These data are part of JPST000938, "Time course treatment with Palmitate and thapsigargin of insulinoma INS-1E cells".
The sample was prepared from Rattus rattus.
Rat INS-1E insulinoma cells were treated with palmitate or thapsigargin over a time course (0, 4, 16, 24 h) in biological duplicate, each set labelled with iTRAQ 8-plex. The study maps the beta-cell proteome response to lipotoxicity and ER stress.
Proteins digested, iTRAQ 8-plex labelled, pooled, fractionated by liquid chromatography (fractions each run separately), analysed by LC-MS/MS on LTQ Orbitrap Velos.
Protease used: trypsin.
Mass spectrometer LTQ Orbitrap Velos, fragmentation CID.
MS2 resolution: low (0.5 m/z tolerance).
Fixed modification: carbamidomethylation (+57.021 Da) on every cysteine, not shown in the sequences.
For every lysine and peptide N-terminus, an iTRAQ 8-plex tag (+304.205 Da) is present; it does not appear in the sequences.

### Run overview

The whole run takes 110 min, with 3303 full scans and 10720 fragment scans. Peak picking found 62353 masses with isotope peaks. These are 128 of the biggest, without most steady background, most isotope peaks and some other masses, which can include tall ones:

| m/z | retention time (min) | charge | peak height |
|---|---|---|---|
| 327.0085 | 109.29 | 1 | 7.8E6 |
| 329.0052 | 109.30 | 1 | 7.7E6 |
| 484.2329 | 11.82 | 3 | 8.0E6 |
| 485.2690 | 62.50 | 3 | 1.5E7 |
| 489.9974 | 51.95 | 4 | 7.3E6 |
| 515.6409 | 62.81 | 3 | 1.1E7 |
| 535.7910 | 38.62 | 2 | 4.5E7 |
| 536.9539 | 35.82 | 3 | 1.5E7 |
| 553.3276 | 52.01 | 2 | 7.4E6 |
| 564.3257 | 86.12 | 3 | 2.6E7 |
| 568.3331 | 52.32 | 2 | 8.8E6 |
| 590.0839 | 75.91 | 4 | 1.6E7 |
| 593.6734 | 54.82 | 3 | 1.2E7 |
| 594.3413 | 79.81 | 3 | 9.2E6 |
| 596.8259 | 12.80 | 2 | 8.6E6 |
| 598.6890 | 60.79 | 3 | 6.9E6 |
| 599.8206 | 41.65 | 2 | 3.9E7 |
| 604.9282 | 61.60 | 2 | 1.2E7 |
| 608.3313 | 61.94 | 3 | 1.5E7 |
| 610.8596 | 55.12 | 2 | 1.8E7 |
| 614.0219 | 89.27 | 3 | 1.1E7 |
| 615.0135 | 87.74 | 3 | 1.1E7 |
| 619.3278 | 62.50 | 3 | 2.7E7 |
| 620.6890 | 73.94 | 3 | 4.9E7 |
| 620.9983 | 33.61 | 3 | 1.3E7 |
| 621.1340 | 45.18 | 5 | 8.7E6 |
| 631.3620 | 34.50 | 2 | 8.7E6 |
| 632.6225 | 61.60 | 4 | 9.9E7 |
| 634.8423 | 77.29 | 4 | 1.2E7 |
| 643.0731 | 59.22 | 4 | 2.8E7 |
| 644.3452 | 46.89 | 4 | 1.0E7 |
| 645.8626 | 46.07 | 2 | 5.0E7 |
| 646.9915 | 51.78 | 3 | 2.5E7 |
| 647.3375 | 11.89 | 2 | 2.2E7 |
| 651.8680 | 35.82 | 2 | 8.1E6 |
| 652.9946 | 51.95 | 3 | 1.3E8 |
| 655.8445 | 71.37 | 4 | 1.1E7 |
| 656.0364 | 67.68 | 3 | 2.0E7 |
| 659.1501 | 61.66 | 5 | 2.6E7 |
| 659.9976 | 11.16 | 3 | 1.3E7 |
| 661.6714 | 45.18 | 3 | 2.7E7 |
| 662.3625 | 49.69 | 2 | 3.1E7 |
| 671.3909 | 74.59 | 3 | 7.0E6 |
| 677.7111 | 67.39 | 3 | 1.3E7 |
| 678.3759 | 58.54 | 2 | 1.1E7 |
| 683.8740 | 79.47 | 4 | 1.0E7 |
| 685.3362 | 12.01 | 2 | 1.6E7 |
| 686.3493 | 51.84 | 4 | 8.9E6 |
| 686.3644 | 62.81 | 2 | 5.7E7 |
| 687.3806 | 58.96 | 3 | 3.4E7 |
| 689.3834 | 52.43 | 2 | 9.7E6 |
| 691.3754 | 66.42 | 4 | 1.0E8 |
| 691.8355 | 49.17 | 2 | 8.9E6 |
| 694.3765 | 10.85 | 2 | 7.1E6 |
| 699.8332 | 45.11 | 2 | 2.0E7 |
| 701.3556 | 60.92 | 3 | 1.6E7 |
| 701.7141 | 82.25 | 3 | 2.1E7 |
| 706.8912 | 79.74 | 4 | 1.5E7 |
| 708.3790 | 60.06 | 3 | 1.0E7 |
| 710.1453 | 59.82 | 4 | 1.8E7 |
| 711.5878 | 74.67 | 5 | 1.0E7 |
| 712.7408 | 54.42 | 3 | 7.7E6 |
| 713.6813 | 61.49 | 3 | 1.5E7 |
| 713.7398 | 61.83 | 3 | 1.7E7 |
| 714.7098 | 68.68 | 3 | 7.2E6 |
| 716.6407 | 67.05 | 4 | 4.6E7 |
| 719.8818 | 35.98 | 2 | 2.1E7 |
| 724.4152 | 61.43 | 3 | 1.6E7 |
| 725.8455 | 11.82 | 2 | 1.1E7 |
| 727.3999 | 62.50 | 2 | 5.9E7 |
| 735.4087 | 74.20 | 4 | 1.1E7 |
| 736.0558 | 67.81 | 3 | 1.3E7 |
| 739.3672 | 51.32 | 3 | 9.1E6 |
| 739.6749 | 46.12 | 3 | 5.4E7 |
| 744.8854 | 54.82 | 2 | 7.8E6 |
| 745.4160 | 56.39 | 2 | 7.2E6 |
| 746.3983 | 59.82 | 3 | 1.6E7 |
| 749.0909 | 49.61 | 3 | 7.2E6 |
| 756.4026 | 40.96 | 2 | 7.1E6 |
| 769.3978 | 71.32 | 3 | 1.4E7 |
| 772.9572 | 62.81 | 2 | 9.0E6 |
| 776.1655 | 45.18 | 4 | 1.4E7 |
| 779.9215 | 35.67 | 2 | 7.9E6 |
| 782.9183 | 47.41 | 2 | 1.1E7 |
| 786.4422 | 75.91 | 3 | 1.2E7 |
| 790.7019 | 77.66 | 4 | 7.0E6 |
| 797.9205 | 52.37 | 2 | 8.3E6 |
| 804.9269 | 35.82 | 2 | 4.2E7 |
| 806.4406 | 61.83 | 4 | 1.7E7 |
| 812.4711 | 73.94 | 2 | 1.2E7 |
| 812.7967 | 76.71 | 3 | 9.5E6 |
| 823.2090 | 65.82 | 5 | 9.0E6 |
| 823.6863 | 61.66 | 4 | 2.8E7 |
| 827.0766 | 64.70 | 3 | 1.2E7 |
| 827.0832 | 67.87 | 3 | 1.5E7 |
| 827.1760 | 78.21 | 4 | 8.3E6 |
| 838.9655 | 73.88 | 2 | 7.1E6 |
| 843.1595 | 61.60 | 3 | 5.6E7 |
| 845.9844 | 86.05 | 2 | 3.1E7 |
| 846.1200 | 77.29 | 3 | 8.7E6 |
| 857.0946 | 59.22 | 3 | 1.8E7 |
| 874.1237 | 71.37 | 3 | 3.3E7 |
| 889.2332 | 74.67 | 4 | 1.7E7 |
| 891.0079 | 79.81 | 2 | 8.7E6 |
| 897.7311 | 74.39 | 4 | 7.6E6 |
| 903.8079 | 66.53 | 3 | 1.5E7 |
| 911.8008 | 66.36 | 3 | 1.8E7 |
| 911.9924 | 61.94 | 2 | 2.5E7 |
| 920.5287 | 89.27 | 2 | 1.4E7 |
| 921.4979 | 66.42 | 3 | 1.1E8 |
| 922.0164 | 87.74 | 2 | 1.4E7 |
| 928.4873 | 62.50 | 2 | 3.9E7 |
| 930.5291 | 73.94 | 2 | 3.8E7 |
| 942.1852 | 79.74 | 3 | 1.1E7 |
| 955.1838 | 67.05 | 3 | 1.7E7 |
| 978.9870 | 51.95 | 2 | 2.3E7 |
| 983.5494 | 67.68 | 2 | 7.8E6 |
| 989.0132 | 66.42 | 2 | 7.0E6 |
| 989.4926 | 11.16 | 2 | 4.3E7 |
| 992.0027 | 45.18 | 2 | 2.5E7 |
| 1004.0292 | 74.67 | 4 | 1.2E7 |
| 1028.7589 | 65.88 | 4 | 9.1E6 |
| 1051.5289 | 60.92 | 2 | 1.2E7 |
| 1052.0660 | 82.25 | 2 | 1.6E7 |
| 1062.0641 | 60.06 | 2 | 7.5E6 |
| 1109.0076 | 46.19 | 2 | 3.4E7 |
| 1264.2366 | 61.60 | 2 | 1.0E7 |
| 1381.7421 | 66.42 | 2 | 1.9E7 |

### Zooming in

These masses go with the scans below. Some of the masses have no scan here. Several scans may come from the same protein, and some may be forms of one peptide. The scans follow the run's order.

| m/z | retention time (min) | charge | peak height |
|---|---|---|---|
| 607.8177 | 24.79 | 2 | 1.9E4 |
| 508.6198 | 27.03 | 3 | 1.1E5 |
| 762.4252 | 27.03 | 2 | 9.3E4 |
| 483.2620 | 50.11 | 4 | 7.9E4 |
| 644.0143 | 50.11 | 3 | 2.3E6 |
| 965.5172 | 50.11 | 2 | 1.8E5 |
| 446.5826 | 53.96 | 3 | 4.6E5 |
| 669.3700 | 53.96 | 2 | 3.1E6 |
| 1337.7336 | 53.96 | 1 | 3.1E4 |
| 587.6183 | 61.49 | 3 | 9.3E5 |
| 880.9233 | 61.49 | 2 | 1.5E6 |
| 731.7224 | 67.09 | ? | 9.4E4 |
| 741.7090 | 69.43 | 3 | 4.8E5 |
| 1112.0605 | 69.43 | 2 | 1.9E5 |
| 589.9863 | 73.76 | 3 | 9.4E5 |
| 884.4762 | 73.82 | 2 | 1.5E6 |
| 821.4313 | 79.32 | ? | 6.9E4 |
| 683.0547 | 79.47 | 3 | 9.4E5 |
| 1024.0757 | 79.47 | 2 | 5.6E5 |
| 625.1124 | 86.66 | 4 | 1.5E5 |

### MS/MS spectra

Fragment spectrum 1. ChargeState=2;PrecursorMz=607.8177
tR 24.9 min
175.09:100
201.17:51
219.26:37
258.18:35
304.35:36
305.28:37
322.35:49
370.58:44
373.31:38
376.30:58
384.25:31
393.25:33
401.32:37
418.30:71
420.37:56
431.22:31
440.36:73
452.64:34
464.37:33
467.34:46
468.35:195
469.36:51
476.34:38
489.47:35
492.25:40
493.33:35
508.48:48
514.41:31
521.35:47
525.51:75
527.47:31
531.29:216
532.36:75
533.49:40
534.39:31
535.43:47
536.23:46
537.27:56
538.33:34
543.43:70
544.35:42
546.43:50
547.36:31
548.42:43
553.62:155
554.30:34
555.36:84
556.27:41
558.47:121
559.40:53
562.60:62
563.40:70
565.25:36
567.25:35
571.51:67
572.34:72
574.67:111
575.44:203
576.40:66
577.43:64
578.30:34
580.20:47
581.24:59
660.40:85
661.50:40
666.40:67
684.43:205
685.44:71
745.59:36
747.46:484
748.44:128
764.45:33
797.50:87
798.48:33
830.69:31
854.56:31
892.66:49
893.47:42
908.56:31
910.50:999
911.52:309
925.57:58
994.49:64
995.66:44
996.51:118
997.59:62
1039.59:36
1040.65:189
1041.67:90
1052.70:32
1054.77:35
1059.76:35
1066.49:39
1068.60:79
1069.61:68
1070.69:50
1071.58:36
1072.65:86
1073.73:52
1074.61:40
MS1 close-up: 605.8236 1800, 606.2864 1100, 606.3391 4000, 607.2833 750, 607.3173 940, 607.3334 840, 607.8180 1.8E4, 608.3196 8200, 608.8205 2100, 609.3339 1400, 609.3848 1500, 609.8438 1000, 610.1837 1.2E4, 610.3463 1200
Labelled peaks: 175.09 (y1), 418.30 (y3), 440.36 (a1), 468.35 (b1), 469.36 (b1 isotope), 527.47 (a2), 531.29 (y4), 532.36 (y4 isotope), 537.27 (b2-H2O), 555.36 (b2), 556.27 (b2 isotope), 660.40 (y5), 661.50 (y5 isotope), 666.40 (b3-H2O), 684.43 (b3), 685.44 (b3 isotope), 747.46 (y6), 748.44 (y6 isotope), 797.50 (b4), 798.48 (b4 isotope), 908.56 (b5-NH3), 925.57 (b5), 1040.65 (b6), 1041.67 (b6 isotope)
Possible peptides:
1. YSEIQDR (0.99)

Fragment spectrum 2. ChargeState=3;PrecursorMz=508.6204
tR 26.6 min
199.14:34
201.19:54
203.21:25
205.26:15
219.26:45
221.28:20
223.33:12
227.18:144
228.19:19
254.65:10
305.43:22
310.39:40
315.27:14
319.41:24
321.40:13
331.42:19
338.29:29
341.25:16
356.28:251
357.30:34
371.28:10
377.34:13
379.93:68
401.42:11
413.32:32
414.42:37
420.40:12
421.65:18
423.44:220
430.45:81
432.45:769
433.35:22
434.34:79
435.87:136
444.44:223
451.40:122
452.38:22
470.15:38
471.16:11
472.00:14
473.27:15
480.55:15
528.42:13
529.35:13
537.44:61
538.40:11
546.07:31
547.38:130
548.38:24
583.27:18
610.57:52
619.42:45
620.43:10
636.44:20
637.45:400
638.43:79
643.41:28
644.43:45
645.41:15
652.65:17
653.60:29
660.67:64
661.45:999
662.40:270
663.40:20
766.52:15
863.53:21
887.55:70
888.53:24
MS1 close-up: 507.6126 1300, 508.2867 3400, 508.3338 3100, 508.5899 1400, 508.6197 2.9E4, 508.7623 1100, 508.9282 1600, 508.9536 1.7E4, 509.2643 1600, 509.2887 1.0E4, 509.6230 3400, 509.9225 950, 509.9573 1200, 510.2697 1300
Labelled peaks: 379.93 (b4++), 423.44 (y5-H2O++), 432.45 (y5++), 444.44 (b5++), 451.40 (y1), 452.38 (y1 isotope), 546.07 (y7++), 547.38 (b2), 548.38 (b2 isotope), 619.42 (y3-H2O), 620.43 (y3-H2O isotope), 637.45 (y3), 638.43 (y3 isotope), 643.41 (b3-H2O), 644.43 (b3-NH3), 645.41 (b3-NH3 isotope), 661.45 (b3), 662.40 (b3 isotope), 766.52 (y4), 863.53 (y5), 887.55 (b5), 888.53 (b5 isotope)
Possible peptides:
1. ELNPEEGK (0.99)

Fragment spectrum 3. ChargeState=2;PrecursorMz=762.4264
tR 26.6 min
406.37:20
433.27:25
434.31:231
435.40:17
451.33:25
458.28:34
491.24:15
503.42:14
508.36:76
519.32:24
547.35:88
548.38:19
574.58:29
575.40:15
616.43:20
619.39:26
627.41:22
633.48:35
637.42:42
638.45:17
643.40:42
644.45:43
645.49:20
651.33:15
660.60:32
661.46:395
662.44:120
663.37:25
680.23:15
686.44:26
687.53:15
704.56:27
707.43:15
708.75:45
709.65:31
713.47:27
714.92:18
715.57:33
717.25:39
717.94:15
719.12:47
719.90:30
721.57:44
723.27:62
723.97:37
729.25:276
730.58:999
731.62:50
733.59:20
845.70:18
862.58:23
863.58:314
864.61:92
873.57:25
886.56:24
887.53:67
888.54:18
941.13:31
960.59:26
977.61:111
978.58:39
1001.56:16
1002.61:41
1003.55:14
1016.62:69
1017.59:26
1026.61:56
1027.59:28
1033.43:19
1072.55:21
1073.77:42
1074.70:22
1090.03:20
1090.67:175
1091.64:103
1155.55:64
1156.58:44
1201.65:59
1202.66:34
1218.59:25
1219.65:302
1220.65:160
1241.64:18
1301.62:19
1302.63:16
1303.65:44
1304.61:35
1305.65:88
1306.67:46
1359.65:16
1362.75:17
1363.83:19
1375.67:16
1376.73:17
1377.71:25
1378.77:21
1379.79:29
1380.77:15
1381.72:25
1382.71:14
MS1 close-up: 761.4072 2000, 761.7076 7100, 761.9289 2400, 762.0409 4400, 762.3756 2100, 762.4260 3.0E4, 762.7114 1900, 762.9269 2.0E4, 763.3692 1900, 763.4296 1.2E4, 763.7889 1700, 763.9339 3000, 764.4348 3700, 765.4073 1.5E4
The same neutral mass as scan 2, at another charge and at about the same time. Recurring here: that scan's b2, b3, b5, y1, y3 and y5.
Labelled peaks: 406.37 (a1), 434.31 (b1), 435.40 (b1 isotope), 451.33 (y1), 508.36 (y2), 519.32 (a2), 547.35 (b2), 548.38 (b2 isotope), 619.39 (y3-H2O), 633.48 (a3), 637.42 (y3), 638.45 (y3 isotope), 643.40 (b3-H2O), 644.45 (b3-NH3), 645.49 (b3-NH3 isotope), 661.46 (b3), 662.44 (b3 isotope), 863.58 (y5), 864.61 (y5 isotope), 887.53 (b5), 888.54 (b5 isotope), 960.59 (y6-NH3), 977.61 (y6), 978.58 (y6 isotope), 1016.62 (b6), 1017.59 (b6 isotope), 1090.67 (y7), 1091.64 (y7 isotope)
Possible peptides:
1. ELNPEEGK (0.99)

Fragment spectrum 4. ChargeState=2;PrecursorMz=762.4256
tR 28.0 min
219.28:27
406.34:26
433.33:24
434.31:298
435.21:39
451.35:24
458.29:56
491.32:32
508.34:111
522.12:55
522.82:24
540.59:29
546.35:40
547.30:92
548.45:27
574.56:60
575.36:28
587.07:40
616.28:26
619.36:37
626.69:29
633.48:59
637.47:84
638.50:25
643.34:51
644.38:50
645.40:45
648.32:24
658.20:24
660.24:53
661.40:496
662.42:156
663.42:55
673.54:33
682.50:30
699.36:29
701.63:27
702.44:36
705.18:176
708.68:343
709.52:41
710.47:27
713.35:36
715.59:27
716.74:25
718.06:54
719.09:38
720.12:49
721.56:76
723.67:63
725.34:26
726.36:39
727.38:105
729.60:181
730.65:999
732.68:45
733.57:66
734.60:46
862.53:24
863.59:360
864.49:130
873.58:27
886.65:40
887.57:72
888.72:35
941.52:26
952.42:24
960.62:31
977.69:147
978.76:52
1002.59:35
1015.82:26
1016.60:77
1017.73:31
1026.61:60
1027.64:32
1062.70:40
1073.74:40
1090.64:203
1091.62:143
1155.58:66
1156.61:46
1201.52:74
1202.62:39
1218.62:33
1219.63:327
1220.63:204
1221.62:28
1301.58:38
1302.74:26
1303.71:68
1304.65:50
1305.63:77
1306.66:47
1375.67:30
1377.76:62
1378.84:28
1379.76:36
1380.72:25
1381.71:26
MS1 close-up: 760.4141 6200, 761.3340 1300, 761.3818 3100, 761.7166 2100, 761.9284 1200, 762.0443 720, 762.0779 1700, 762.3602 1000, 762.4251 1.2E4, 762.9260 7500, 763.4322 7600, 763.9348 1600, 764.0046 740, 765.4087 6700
Same precursor as scan 3. The peaks in common include scan 3's b5, b6, y1, y2, y3, y5, y6 and y7.
Labelled peaks: 406.34 (a1), 433.33 (y1-H2O), 434.31 (b1), 435.21 (b1 isotope), 451.35 (y1), 508.34 (y2), 547.30 (b2), 548.45 (b2 isotope), 633.48 (a3), 637.47 (y3), 638.50 (y3 isotope), 643.34 (b3-H2O), 661.40 (b3), 662.42 (b3 isotope), 863.59 (y5), 864.49 (y5 isotope), 887.57 (b5), 888.72 (b5 isotope), 977.69 (y6), 978.76 (y6 isotope), 1016.60 (b6), 1017.73 (b6 isotope), 1090.64 (y7), 1091.62 (y7 isotope)
Possible peptides:
1. ELNPEEGK (0.99)

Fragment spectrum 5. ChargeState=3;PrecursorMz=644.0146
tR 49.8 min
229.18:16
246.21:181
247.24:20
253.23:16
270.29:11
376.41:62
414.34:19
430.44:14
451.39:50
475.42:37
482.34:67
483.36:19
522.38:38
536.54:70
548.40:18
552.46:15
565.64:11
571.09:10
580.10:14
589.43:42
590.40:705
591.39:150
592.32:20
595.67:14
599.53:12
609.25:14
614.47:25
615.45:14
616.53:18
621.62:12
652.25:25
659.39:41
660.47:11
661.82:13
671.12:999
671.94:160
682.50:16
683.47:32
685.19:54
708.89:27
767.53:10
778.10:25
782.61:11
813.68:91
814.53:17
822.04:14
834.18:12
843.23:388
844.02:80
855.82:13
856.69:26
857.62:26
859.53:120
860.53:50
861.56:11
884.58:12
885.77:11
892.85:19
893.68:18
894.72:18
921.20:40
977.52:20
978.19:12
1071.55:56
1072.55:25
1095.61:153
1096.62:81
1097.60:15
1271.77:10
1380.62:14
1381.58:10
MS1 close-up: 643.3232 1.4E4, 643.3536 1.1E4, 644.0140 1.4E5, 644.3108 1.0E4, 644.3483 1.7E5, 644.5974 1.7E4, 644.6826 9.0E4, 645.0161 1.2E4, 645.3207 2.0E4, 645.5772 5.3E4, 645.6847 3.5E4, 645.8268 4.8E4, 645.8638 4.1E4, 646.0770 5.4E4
Labelled peaks: 246.21 (y2), 376.41 (b1), 475.42 (b2), 590.40 (b3), 591.39 (b3 isotope), 614.47 (y12++), 659.39 (y7), 660.47 (y7 isotope), 671.12 (y13++), 685.19 (b10++), 778.10 (y15++), 843.23 (b14++), 859.53 (y9 or b5), 1071.55 (y11), 1072.55 (y11 isotope), 1271.77 (b9)
Possible peptides:
1. AVDIRPDSLPGGSDAR (0.99)

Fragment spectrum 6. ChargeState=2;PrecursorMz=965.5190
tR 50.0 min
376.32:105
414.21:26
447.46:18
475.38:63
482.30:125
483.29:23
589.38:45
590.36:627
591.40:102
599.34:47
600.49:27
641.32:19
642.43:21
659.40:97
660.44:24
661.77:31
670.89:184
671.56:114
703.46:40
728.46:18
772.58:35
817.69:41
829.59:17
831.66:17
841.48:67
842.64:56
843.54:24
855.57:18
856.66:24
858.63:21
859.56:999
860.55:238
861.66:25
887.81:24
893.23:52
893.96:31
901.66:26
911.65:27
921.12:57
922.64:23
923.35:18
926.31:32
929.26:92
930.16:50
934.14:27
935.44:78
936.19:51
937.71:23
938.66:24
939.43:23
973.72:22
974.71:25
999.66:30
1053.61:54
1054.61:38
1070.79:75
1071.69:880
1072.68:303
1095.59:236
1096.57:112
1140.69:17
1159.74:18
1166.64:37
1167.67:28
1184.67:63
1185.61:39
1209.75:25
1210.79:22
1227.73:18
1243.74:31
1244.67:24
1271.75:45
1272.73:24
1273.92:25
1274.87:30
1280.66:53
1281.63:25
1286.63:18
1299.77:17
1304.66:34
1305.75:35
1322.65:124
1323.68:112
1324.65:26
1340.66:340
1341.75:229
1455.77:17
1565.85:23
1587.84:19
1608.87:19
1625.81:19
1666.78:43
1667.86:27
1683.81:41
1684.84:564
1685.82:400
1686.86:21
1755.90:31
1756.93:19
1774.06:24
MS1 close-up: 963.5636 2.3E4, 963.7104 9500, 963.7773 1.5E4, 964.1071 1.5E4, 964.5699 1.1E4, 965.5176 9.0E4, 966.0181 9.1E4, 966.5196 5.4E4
Same neutral mass as scan 5, at another charge and at about the same time. Shared peaks include scan 5's b1, b2, b3, b9, y7 and y13++.
Labelled peaks: 376.32 (b1), 475.38 (b2), 590.36 (b3), 591.40 (b3 isotope), 641.32 (y7-H2O), 642.43 (y7-NH3), 659.40 (y7), 660.44 (y7 isotope), 670.89 (y13++), 703.46 (b4), 772.58 (y8), 859.56 (b5 or y9), 938.66 (b6-H2O), 1071.69 (b7), 1072.68 (b7 isotope), 1140.69 (b8-H2O), 1209.75 (y12-H2O), 1210.79 (y12-H2O isotope), 1271.75 (b9), 1272.73 (b9 isotope), 1322.65 (y13-H2O), 1340.66 (y13), 1341.75 (y13 isotope), 1684.84 (b14), 1685.82 (b14 isotope), 1755.90 (b15), 1756.93 (b15 isotope)
Possible peptides:
1. AVDIRPDSLPGGSDAR (0.99)

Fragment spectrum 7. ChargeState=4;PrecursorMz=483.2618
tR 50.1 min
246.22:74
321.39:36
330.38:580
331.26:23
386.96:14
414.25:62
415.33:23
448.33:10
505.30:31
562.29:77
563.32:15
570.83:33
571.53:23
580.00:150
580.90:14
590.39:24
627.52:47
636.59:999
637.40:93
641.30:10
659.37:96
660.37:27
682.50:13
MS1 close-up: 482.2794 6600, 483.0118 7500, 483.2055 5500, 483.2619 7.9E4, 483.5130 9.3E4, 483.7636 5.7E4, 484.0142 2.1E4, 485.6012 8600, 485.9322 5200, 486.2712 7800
Same neutral mass as scan 5, in a different charge state and at about the same time. Recurring here: scan 5's b3, y2 and y7.
Labelled peaks: 246.22 (y2), 330.38 (y7++), 505.30 (y5), 562.29 (y6), 563.32 (y6 isotope), 570.83 (b8-H2O++), 580.00 (b8++), 590.39 (b3), 627.52 (b9-H2O++), 636.59 (b9++), 659.37 (y7), 660.37 (y7 isotope)
Possible peptides:
1. AVDIRPDSLPGGSDAR (0.90)

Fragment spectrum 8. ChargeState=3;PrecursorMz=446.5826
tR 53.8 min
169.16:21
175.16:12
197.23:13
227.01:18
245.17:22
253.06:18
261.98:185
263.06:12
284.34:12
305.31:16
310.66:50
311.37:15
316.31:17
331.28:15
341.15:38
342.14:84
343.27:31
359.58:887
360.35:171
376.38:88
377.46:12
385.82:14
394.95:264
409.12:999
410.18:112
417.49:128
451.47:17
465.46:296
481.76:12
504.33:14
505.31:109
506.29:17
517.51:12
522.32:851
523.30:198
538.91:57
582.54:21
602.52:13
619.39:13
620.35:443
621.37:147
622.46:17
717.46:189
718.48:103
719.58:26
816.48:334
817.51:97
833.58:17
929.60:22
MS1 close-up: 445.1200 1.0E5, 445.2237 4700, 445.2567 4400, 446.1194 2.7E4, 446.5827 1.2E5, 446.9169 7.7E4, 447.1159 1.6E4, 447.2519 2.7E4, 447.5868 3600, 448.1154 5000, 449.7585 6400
Labelled peaks: 245.17 (y2-NH3), 261.98 (y4++), 359.58 (b4++ or y6++), 376.38 (b1), 377.46 (b1 isotope), 409.12 (y3 or b5++), 417.49 (y7++), 465.46 (b6++), 505.31 (b2), 506.29 (b2 isotope), 522.32 (y4), 523.30 (y4 isotope), 538.91 (b7++), 582.54 (b8++), 620.35 (b3), 717.46 (b4), 816.48 (b5), 817.51 (b5 isotope), 929.60 (b6)
Possible peptides:
1. AEDPVLFSR (0.99)

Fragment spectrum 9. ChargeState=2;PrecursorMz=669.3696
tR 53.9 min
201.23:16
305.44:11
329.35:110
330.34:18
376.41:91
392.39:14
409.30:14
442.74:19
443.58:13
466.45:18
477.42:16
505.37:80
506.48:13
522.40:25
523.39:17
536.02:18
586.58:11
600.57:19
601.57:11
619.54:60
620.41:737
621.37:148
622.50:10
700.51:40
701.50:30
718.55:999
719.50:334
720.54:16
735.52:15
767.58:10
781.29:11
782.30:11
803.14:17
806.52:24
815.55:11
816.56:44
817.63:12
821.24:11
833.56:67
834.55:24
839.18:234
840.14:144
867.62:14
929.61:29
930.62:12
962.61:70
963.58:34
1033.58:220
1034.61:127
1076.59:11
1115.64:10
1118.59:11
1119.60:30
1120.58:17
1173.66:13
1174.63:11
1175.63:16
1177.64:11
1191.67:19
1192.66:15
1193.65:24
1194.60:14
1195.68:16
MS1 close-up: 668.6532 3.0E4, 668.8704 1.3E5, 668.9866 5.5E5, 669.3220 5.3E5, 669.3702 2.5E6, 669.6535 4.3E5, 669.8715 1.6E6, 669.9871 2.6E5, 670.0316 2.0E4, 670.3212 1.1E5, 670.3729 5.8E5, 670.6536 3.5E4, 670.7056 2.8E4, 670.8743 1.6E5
The same neutral mass as scan 8, in a different charge state and at about the same time. The peaks in common include scan 8's b1, b3, b6 and y4.
Labelled peaks: 376.41 (b1), 522.40 (y4), 620.41 (b3), 700.51 (y6-H2O), 718.55 (y6), 719.50 (y6 isotope), 833.56 (y7), 834.55 (y7 isotope), 929.61 (b6), 930.62 (b6 isotope), 962.61 (y8), 963.58 (y8 isotope)
Possible peptides:
1. AEDPVLFSR (0.99)

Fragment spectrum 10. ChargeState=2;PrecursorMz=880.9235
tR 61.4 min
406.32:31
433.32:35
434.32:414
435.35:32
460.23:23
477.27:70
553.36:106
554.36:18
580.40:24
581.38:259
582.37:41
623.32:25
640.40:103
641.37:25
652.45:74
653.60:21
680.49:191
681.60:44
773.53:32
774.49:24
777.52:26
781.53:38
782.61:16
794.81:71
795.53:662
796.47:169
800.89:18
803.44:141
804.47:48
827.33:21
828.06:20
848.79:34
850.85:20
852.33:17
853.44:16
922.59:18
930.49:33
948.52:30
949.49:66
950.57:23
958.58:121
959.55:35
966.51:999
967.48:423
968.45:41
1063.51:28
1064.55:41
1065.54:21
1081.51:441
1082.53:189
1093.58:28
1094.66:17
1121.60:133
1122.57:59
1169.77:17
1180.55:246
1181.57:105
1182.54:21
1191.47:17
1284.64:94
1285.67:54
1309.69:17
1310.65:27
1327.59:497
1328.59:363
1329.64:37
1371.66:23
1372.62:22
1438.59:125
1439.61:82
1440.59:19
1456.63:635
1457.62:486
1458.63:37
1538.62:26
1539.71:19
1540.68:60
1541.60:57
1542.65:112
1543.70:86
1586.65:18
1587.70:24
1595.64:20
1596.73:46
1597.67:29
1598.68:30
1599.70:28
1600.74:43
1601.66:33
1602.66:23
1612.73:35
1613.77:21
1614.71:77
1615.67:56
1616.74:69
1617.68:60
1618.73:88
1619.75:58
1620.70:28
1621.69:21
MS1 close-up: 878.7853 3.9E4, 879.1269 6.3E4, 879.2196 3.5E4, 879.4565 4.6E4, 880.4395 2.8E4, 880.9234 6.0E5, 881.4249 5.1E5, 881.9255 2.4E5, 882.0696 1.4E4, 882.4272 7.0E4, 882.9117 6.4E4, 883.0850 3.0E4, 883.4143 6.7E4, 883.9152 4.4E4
Labelled peaks: 406.32 (a1), 434.32 (b1), 435.35 (b1 isotope), 460.23 (y4-NH3), 477.27 (y4), 553.36 (a2), 581.38 (b2), 582.37 (b2 isotope), 623.32 (y5-NH3), 640.40 (y5), 641.37 (y5 isotope), 652.45 (a3), 680.49 (b3), 681.60 (b3 isotope), 777.52 (b4-H2O), 795.53 (b4), 796.47 (b4 isotope), 803.44 (y6), 804.47 (y6 isotope), 948.52 (y7-H2O), 949.49 (y7-NH3), 950.57 (y7-NH3 isotope), 958.58 (b5), 959.55 (b5 isotope), 966.51 (y7), 967.48 (y7 isotope), 1063.51 (y8-H2O), 1064.55 (y8-NH3), 1065.54 (y8-NH3 isotope), 1081.51 (y8), 1082.53 (y8 isotope), 1093.58 (a6), 1121.60 (b6), 1122.57 (b6 isotope), 1180.55 (y9), 1181.57 (y9 isotope), 1284.64 (b7), 1285.67 (b7 isotope), 1309.69 (y10-H2O), 1310.65 (y10-NH3), 1327.59 (y10), 1328.59 (y10 isotope), 1371.66 (b8), 1372.62 (b8 isotope)
Possible peptides:
1. EFVDYYYSTNR (0.99)

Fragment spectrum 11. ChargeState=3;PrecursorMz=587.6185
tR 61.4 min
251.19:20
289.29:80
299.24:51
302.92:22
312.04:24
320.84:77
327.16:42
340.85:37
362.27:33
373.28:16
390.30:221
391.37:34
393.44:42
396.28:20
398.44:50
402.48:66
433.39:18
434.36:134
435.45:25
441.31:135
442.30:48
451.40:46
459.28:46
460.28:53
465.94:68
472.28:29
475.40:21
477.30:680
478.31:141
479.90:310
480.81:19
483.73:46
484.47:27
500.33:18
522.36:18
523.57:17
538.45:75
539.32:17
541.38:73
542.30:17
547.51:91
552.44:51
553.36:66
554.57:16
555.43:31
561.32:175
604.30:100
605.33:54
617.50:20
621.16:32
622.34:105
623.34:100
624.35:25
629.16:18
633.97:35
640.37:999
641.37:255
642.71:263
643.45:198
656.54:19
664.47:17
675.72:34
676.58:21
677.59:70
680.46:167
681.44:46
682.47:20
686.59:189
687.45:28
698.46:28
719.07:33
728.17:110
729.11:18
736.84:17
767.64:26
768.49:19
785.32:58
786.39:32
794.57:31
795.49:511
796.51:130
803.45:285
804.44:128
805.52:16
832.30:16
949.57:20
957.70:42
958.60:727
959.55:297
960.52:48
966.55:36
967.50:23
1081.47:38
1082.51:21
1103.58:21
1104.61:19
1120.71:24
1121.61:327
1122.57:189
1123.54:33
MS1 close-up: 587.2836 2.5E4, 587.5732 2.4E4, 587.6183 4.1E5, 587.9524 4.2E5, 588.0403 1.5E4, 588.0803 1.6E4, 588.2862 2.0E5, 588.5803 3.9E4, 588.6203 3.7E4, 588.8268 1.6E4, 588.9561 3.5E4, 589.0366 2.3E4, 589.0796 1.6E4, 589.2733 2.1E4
Same neutral mass as scan 10, in a different charge state and at about the same time. The peaks in common include that scan's b4, b5, b6, y4, y5, y6, y7 and y8.
Labelled peaks: 289.29 (y2), 320.84 (y5++), 390.30 (y3), 391.37 (y3 isotope), 434.36 (b1), 435.45 (b1 isotope), 459.28 (y4-H2O), 460.28 (y4-NH3), 477.30 (y4), 478.31 (y4 isotope), 479.90 (b5++), 541.38 (y8++), 553.36 (a2), 561.32 (b6++), 622.34 (y5-H2O), 640.37 (y5), 641.37 (y5 isotope), 642.71 (b7++), 680.46 (b3), 681.44 (b3 isotope), 686.59 (b8++), 728.17 (b9-H2O++), 795.49 (b4), 796.51 (b4 isotope), 803.45 (y6), 804.44 (y6 isotope), 958.60 (b5), 959.55 (b5 isotope), 966.55 (y7), 967.50 (y7 isotope), 1081.47 (y8), 1082.51 (y8 isotope), 1103.58 (b6-H2O), 1121.61 (b6), 1122.57 (b6 isotope)
Possible peptides:
1. EFVDYYYSTNR (0.99)

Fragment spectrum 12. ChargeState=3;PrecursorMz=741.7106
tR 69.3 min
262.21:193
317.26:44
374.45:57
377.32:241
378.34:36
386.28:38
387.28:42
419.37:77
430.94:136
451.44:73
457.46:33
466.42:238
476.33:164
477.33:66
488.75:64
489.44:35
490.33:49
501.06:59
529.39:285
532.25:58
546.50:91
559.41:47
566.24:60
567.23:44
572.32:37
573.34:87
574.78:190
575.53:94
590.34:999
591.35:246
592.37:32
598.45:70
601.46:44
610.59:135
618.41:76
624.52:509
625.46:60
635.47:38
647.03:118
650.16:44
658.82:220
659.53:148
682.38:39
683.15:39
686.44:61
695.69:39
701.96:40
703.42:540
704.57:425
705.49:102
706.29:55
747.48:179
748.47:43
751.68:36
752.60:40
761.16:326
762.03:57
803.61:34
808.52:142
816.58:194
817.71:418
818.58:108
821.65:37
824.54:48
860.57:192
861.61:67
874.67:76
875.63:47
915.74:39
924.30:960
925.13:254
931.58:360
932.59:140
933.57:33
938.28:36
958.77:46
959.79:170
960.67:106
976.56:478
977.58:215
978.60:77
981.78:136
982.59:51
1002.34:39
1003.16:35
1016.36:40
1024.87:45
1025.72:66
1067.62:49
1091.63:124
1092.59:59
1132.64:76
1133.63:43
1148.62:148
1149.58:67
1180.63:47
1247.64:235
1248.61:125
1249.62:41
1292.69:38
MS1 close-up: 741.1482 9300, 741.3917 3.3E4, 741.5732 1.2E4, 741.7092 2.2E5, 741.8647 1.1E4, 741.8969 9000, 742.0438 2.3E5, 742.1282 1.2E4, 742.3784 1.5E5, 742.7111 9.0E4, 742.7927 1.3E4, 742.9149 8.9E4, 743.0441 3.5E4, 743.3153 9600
Labelled peaks: 262.21 (y2), 377.32 (y3), 378.34 (y3 isotope), 419.37 (b1), 430.94 (b5++), 466.42 (b6++), 476.33 (y4), 477.33 (y4 isotope), 490.33 (b2), 529.39 (y9-H2O++), 546.50 (b7++), 572.32 (y5-H2O), 573.34 (y5-NH3), 574.78 (b8++), 590.34 (y5), 591.35 (y5 isotope), 618.41 (b3), 624.52 (b9++), 647.03 (y11++), 682.38 (y12++), 686.44 (y6-NH3), 703.42 (y6), 747.48 (b4), 748.47 (b4 isotope), 761.16 (b11++), 803.61 (y14++), 808.52 (b12-H2O++), 816.58 (y7), 817.71 (b12++), 860.57 (b5), 861.61 (b5 isotope), 924.30 (b14++), 931.58 (b6), 932.59 (b6 isotope), 976.56 (y8), 977.58 (y8 isotope), 981.78 (b15++), 1091.63 (b7), 1092.59 (b7 isotope), 1132.64 (y10), 1133.63 (y10 isotope), 1148.62 (b8), 1149.58 (b8 isotope), 1247.64 (b9), 1248.61 (b9 isotope), 1292.69 (y11)
Possible peptides:
1. NAQELACGVCLLNVDSR (0.99)

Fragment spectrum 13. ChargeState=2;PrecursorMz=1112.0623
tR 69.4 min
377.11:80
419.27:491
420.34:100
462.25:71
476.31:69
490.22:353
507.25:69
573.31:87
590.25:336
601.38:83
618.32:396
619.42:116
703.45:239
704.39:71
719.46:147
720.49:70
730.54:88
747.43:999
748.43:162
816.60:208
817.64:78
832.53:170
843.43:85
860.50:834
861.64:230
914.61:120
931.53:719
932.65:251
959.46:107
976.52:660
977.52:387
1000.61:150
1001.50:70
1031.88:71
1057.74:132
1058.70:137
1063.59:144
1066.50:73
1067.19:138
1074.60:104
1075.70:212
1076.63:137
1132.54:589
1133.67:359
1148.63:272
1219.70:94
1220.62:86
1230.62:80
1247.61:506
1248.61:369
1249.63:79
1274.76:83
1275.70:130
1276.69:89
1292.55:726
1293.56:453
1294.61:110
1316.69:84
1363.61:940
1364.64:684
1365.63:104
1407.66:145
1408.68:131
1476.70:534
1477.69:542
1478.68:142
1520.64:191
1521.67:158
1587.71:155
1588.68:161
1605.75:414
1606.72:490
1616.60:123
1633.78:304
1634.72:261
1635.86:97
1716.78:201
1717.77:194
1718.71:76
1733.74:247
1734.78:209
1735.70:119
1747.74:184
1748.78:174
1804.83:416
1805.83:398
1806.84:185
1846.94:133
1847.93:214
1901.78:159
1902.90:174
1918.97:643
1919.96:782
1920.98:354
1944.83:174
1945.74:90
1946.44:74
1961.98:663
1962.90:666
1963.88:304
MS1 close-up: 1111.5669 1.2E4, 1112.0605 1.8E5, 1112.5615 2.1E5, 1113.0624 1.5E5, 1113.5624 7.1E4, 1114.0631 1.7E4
Same neutral mass as scan 12, in a different charge state and at about the same time. Shared peaks include scan 12's b9, y3, y4, y5, y6, y8, y10 and y11.
Labelled peaks: 377.11 (y3), 419.27 (b1), 420.34 (b1 isotope), 462.25 (a2), 476.31 (y4), 490.22 (b2), 573.31 (y5-NH3), 590.25 (y5), 601.38 (b3-NH3), 618.32 (b3), 619.42 (b3 isotope), 703.45 (y6), 704.39 (y6 isotope), 719.46 (a4), 747.43 (b4), 748.43 (b4 isotope), 832.53 (a5), 843.43 (b5-NH3), 860.50 (b5), 861.64 (b5 isotope), 914.61 (b6-NH3), 931.53 (b6), 932.65 (b6 isotope), 959.46 (y8-NH3), 976.52 (y8), 977.52 (y8 isotope), 1063.59 (a7), 1074.60 (b7-NH3), 1132.54 (y10), 1133.67 (y10 isotope), 1148.63 (b8), 1230.62 (b9-NH3), 1247.61 (b9), 1248.61 (b9 isotope), 1292.55 (y11), 1293.56 (y11 isotope), 1363.61 (y12), 1364.64 (y12 isotope), 1407.66 (b10), 1408.68 (b10 isotope), 1476.70 (y13), 1477.69 (y13 isotope), 1520.64 (b11), 1521.67 (b11 isotope), 1587.71 (y14-H2O), 1605.75 (y14), 1606.72 (y14 isotope), 1633.78 (b12), 1634.72 (b12 isotope), 1716.78 (y15-NH3), 1717.77 (y15-NH3 isotope), 1733.74 (y15), 1734.78 (y15 isotope), 1747.74 (b13), 1748.78 (b13 isotope), 1804.83 (y16), 1805.83 (y16 isotope), 1846.94 (b14), 1944.83 (b15-NH3), 1945.74 (b15-NH3 isotope), 1961.98 (b15), 1962.90 (b15 isotope)
Possible peptides:
1. NAQELACGVCLLNVDSR (0.99)

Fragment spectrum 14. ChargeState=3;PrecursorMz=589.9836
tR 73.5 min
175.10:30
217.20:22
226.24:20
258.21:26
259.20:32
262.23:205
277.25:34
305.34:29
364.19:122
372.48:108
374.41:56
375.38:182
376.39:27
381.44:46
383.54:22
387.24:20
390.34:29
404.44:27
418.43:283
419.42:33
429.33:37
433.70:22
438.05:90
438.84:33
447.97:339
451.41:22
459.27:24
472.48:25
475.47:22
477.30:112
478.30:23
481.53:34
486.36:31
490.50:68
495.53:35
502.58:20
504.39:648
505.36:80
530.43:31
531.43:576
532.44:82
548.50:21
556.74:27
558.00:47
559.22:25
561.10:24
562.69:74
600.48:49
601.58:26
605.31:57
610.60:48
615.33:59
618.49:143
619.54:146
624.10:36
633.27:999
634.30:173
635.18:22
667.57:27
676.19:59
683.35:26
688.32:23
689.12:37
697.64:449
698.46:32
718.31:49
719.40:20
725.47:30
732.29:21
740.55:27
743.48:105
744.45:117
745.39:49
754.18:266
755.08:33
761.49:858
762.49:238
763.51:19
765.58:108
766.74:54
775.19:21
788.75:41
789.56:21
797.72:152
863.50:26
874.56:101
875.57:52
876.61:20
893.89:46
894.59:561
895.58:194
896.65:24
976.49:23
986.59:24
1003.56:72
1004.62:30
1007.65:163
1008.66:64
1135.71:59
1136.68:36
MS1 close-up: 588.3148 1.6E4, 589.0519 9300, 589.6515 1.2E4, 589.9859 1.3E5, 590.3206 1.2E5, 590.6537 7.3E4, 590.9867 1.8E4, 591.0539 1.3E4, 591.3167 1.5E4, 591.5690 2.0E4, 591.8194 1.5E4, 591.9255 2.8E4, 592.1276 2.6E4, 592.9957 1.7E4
Labelled peaks: 262.23 (y2), 372.48 (y6-H2O++), 375.38 (y3), 376.39 (y3 isotope), 418.43 (b1), 419.42 (b1 isotope), 438.05 (y7++), 447.97 (b5++), 486.36 (y4-H2O), 504.39 (y4), 505.36 (y4 isotope), 531.43 (b2), 532.44 (b2 isotope), 600.48 (b3-H2O), 618.49 (b3), 619.54 (y10++), 633.27 (y5 or b8++), 697.64 (b9++), 743.48 (y6-H2O), 744.45 (y6-NH3), 745.39 (y6-NH3 isotope), 754.18 (b10++), 761.49 (y6), 762.49 (y6 isotope), 765.58 (b4), 766.74 (b4 isotope), 797.72 (b11++), 874.56 (y7), 875.57 (y7 isotope), 894.59 (b5), 895.58 (b5 isotope), 1003.56 (y8), 1004.62 (y8 isotope), 1007.65 (b6), 1008.66 (b6 isotope), 1135.71 (b7), 1136.68 (b7 isotope)
Possible peptides:
1. LLSM[+15.9949]ELQEELSR (0.99)

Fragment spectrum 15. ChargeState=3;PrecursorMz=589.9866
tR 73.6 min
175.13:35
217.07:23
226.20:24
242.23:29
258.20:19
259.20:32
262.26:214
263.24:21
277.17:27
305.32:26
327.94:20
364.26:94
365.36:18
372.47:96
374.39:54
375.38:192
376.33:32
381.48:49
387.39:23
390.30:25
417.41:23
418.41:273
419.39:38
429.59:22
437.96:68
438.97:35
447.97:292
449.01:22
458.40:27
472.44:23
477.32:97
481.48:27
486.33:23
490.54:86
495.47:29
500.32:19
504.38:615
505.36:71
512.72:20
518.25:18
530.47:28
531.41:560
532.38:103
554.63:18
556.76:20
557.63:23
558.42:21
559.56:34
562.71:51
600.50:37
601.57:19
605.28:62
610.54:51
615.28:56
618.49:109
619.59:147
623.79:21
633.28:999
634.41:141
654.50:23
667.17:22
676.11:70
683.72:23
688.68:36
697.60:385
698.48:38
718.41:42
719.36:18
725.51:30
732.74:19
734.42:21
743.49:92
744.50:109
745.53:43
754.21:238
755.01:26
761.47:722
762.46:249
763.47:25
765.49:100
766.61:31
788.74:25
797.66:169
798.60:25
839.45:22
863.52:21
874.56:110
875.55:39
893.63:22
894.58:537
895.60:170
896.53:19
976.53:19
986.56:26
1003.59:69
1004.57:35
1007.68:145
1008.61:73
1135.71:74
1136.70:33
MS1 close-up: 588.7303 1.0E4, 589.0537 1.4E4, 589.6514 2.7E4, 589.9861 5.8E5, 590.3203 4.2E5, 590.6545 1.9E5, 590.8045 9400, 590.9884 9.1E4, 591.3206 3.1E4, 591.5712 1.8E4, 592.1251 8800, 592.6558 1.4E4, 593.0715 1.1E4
The same precursor as scan 14 and at about the same time. Recurring here: that scan's y2, y3, y4, y6, y7, y7++, y8 and y10++.
Labelled peaks: 175.13 (y1), 262.26 (y2), 372.47 (y6-H2O++), 375.38 (y3), 376.33 (y3 isotope), 418.41 (b1), 419.39 (b1 isotope), 437.96 (y7++), 447.97 (b5++), 486.33 (y4-H2O), 504.38 (y4), 505.36 (y4 isotope), 531.41 (b2), 532.38 (b2 isotope), 600.50 (b3-H2O), 601.57 (b3-H2O isotope), 618.49 (b3), 619.59 (y10++), 633.28 (y5 or b8++), 676.11 (y11++), 697.60 (b9++), 743.49 (y6-H2O), 754.21 (b10++), 761.47 (y6), 762.46 (y6 isotope), 765.49 (b4), 766.61 (b4 isotope), 797.66 (b11++), 874.56 (y7), 875.55 (y7 isotope), 894.58 (b5), 895.60 (b5 isotope), 1003.59 (y8), 1004.57 (y8 isotope), 1007.68 (b6), 1008.61 (b6 isotope), 1135.71 (b7), 1136.70 (b7 isotope)
Possible peptides:
1. LLSM[+15.9949]ELQEELSR (0.99)

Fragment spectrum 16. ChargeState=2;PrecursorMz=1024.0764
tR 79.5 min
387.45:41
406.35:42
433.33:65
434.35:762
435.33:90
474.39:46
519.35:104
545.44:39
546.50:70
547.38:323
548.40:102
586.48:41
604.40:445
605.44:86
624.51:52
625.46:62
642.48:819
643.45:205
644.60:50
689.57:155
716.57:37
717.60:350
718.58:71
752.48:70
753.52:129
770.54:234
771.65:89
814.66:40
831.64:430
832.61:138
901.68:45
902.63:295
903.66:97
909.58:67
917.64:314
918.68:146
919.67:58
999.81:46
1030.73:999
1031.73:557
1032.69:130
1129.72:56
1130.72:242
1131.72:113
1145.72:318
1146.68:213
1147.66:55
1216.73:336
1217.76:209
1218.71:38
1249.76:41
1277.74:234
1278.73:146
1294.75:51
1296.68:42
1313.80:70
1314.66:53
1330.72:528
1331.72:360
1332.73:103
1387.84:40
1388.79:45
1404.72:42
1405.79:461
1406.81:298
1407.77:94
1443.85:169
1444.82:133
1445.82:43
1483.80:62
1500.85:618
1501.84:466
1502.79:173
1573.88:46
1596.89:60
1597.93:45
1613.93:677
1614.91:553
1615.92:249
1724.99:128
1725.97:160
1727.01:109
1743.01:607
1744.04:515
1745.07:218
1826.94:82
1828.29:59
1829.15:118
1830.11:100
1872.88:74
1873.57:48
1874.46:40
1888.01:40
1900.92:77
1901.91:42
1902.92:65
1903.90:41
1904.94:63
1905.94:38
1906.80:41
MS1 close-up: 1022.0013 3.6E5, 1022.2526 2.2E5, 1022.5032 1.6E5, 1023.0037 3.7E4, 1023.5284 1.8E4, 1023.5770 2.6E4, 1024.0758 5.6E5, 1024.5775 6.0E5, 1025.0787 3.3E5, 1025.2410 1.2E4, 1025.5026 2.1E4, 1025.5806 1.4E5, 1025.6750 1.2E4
Labelled peaks: 387.45 (y3), 406.35 (a1), 434.35 (b1), 435.33 (b1 isotope), 474.39 (y4), 519.35 (a2), 545.44 (y5), 547.38 (b2), 548.40 (b2 isotope), 586.48 (b3-H2O), 604.40 (b3), 605.44 (b3 isotope), 624.51 (y6-H2O), 625.46 (y6-NH3), 642.48 (y6), 643.45 (y6 isotope), 689.57 (a4), 717.60 (b4), 718.58 (b4 isotope), 752.48 (y7-H2O), 753.52 (y7-NH3), 770.54 (y7), 771.65 (y7 isotope), 814.66 (b5-NH3), 831.64 (b5), 832.61 (b5 isotope), 902.63 (b6), 903.66 (b6 isotope), 917.64 (y8), 918.68 (y8 isotope), 1030.73 (y9), 1031.73 (y9 isotope), 1130.72 (b8), 1131.72 (b8 isotope), 1145.72 (y10), 1146.68 (y10 isotope), 1216.73 (y11), 1217.76 (y11 isotope), 1249.76 (a9), 1277.74 (b9), 1278.73 (b9 isotope), 1313.80 (y12-NH3), 1314.66 (y12-NH3 isotope), 1330.72 (y12), 1331.72 (y12 isotope), 1387.84 (b10-H2O), 1388.79 (b10-NH3), 1405.79 (b10), 1406.81 (b10 isotope), 1443.85 (y13), 1444.82 (y13 isotope), 1483.80 (y14-NH3), 1500.85 (y14), 1501.84 (y14 isotope), 1573.88 (b12), 1596.89 (y15-NH3), 1597.93 (y15-NH3 isotope), 1613.93 (y15), 1614.91 (y15 isotope)
Possible peptides:
1. ELGLNADLFQPASLVR (0.99)

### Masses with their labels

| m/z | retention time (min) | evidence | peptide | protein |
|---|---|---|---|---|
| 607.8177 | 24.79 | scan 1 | YSEIQDR | Macf1 |
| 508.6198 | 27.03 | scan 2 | ELNPEEGK | Macf1 |
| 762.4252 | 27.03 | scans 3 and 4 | ELNPEEGK | Macf1 |
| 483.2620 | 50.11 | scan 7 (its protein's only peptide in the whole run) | AVDIRPDSLPGGSDAR | C5h1orf122 (rests on one peptide) |
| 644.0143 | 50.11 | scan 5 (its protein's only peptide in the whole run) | AVDIRPDSLPGGSDAR | C5h1orf122 (rests on one peptide) |
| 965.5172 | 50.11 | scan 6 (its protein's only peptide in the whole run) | AVDIRPDSLPGGSDAR | C5h1orf122 (rests on one peptide) |
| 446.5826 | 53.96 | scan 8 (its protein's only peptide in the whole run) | AEDPVLFSR | Ptprn (rests on one peptide) |
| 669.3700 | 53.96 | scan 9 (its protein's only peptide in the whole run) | AEDPVLFSR | Ptprn (rests on one peptide) |
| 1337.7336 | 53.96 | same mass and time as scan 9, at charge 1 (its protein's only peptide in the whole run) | AEDPVLFSR | Ptprn (rests on one peptide) |
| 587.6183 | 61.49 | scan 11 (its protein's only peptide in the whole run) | EFVDYYYSTNR | Phf2 (rests on one peptide) |
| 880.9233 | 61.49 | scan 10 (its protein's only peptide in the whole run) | EFVDYYYSTNR | Phf2 (rests on one peptide) |
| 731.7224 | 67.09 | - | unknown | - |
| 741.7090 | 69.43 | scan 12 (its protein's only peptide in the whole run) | NAQELACGVCLLNVDSR | Synrg (rests on one peptide) |
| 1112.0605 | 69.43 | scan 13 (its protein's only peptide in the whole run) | NAQELACGVCLLNVDSR | Synrg (rests on one peptide) |
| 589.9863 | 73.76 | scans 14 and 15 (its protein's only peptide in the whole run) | LLSM[+15.9949]ELQEELSR | Cnpy4 (rests on one peptide) |
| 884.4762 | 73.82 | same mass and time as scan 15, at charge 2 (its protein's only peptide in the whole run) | LLSM[+15.9949]ELQEELSR | Cnpy4 (rests on one peptide) |
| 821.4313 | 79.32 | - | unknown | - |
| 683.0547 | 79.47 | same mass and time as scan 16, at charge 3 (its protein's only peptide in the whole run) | ELGLNADLFQPASLVR | Hectd3 (rests on one peptide) |
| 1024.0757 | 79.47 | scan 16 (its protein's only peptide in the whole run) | ELGLNADLFQPASLVR | Hectd3 (rests on one peptide) |
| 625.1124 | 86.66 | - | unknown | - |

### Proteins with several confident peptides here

- Scans 1, 2, 3 and 4: 2 peptides of Microtubule-actin cross-linking factor 1 (Macf1, D3ZHV2, Rattus norvegicus). These scans cover residues 3476-3482 and 3891-3898 of its 5430 residues.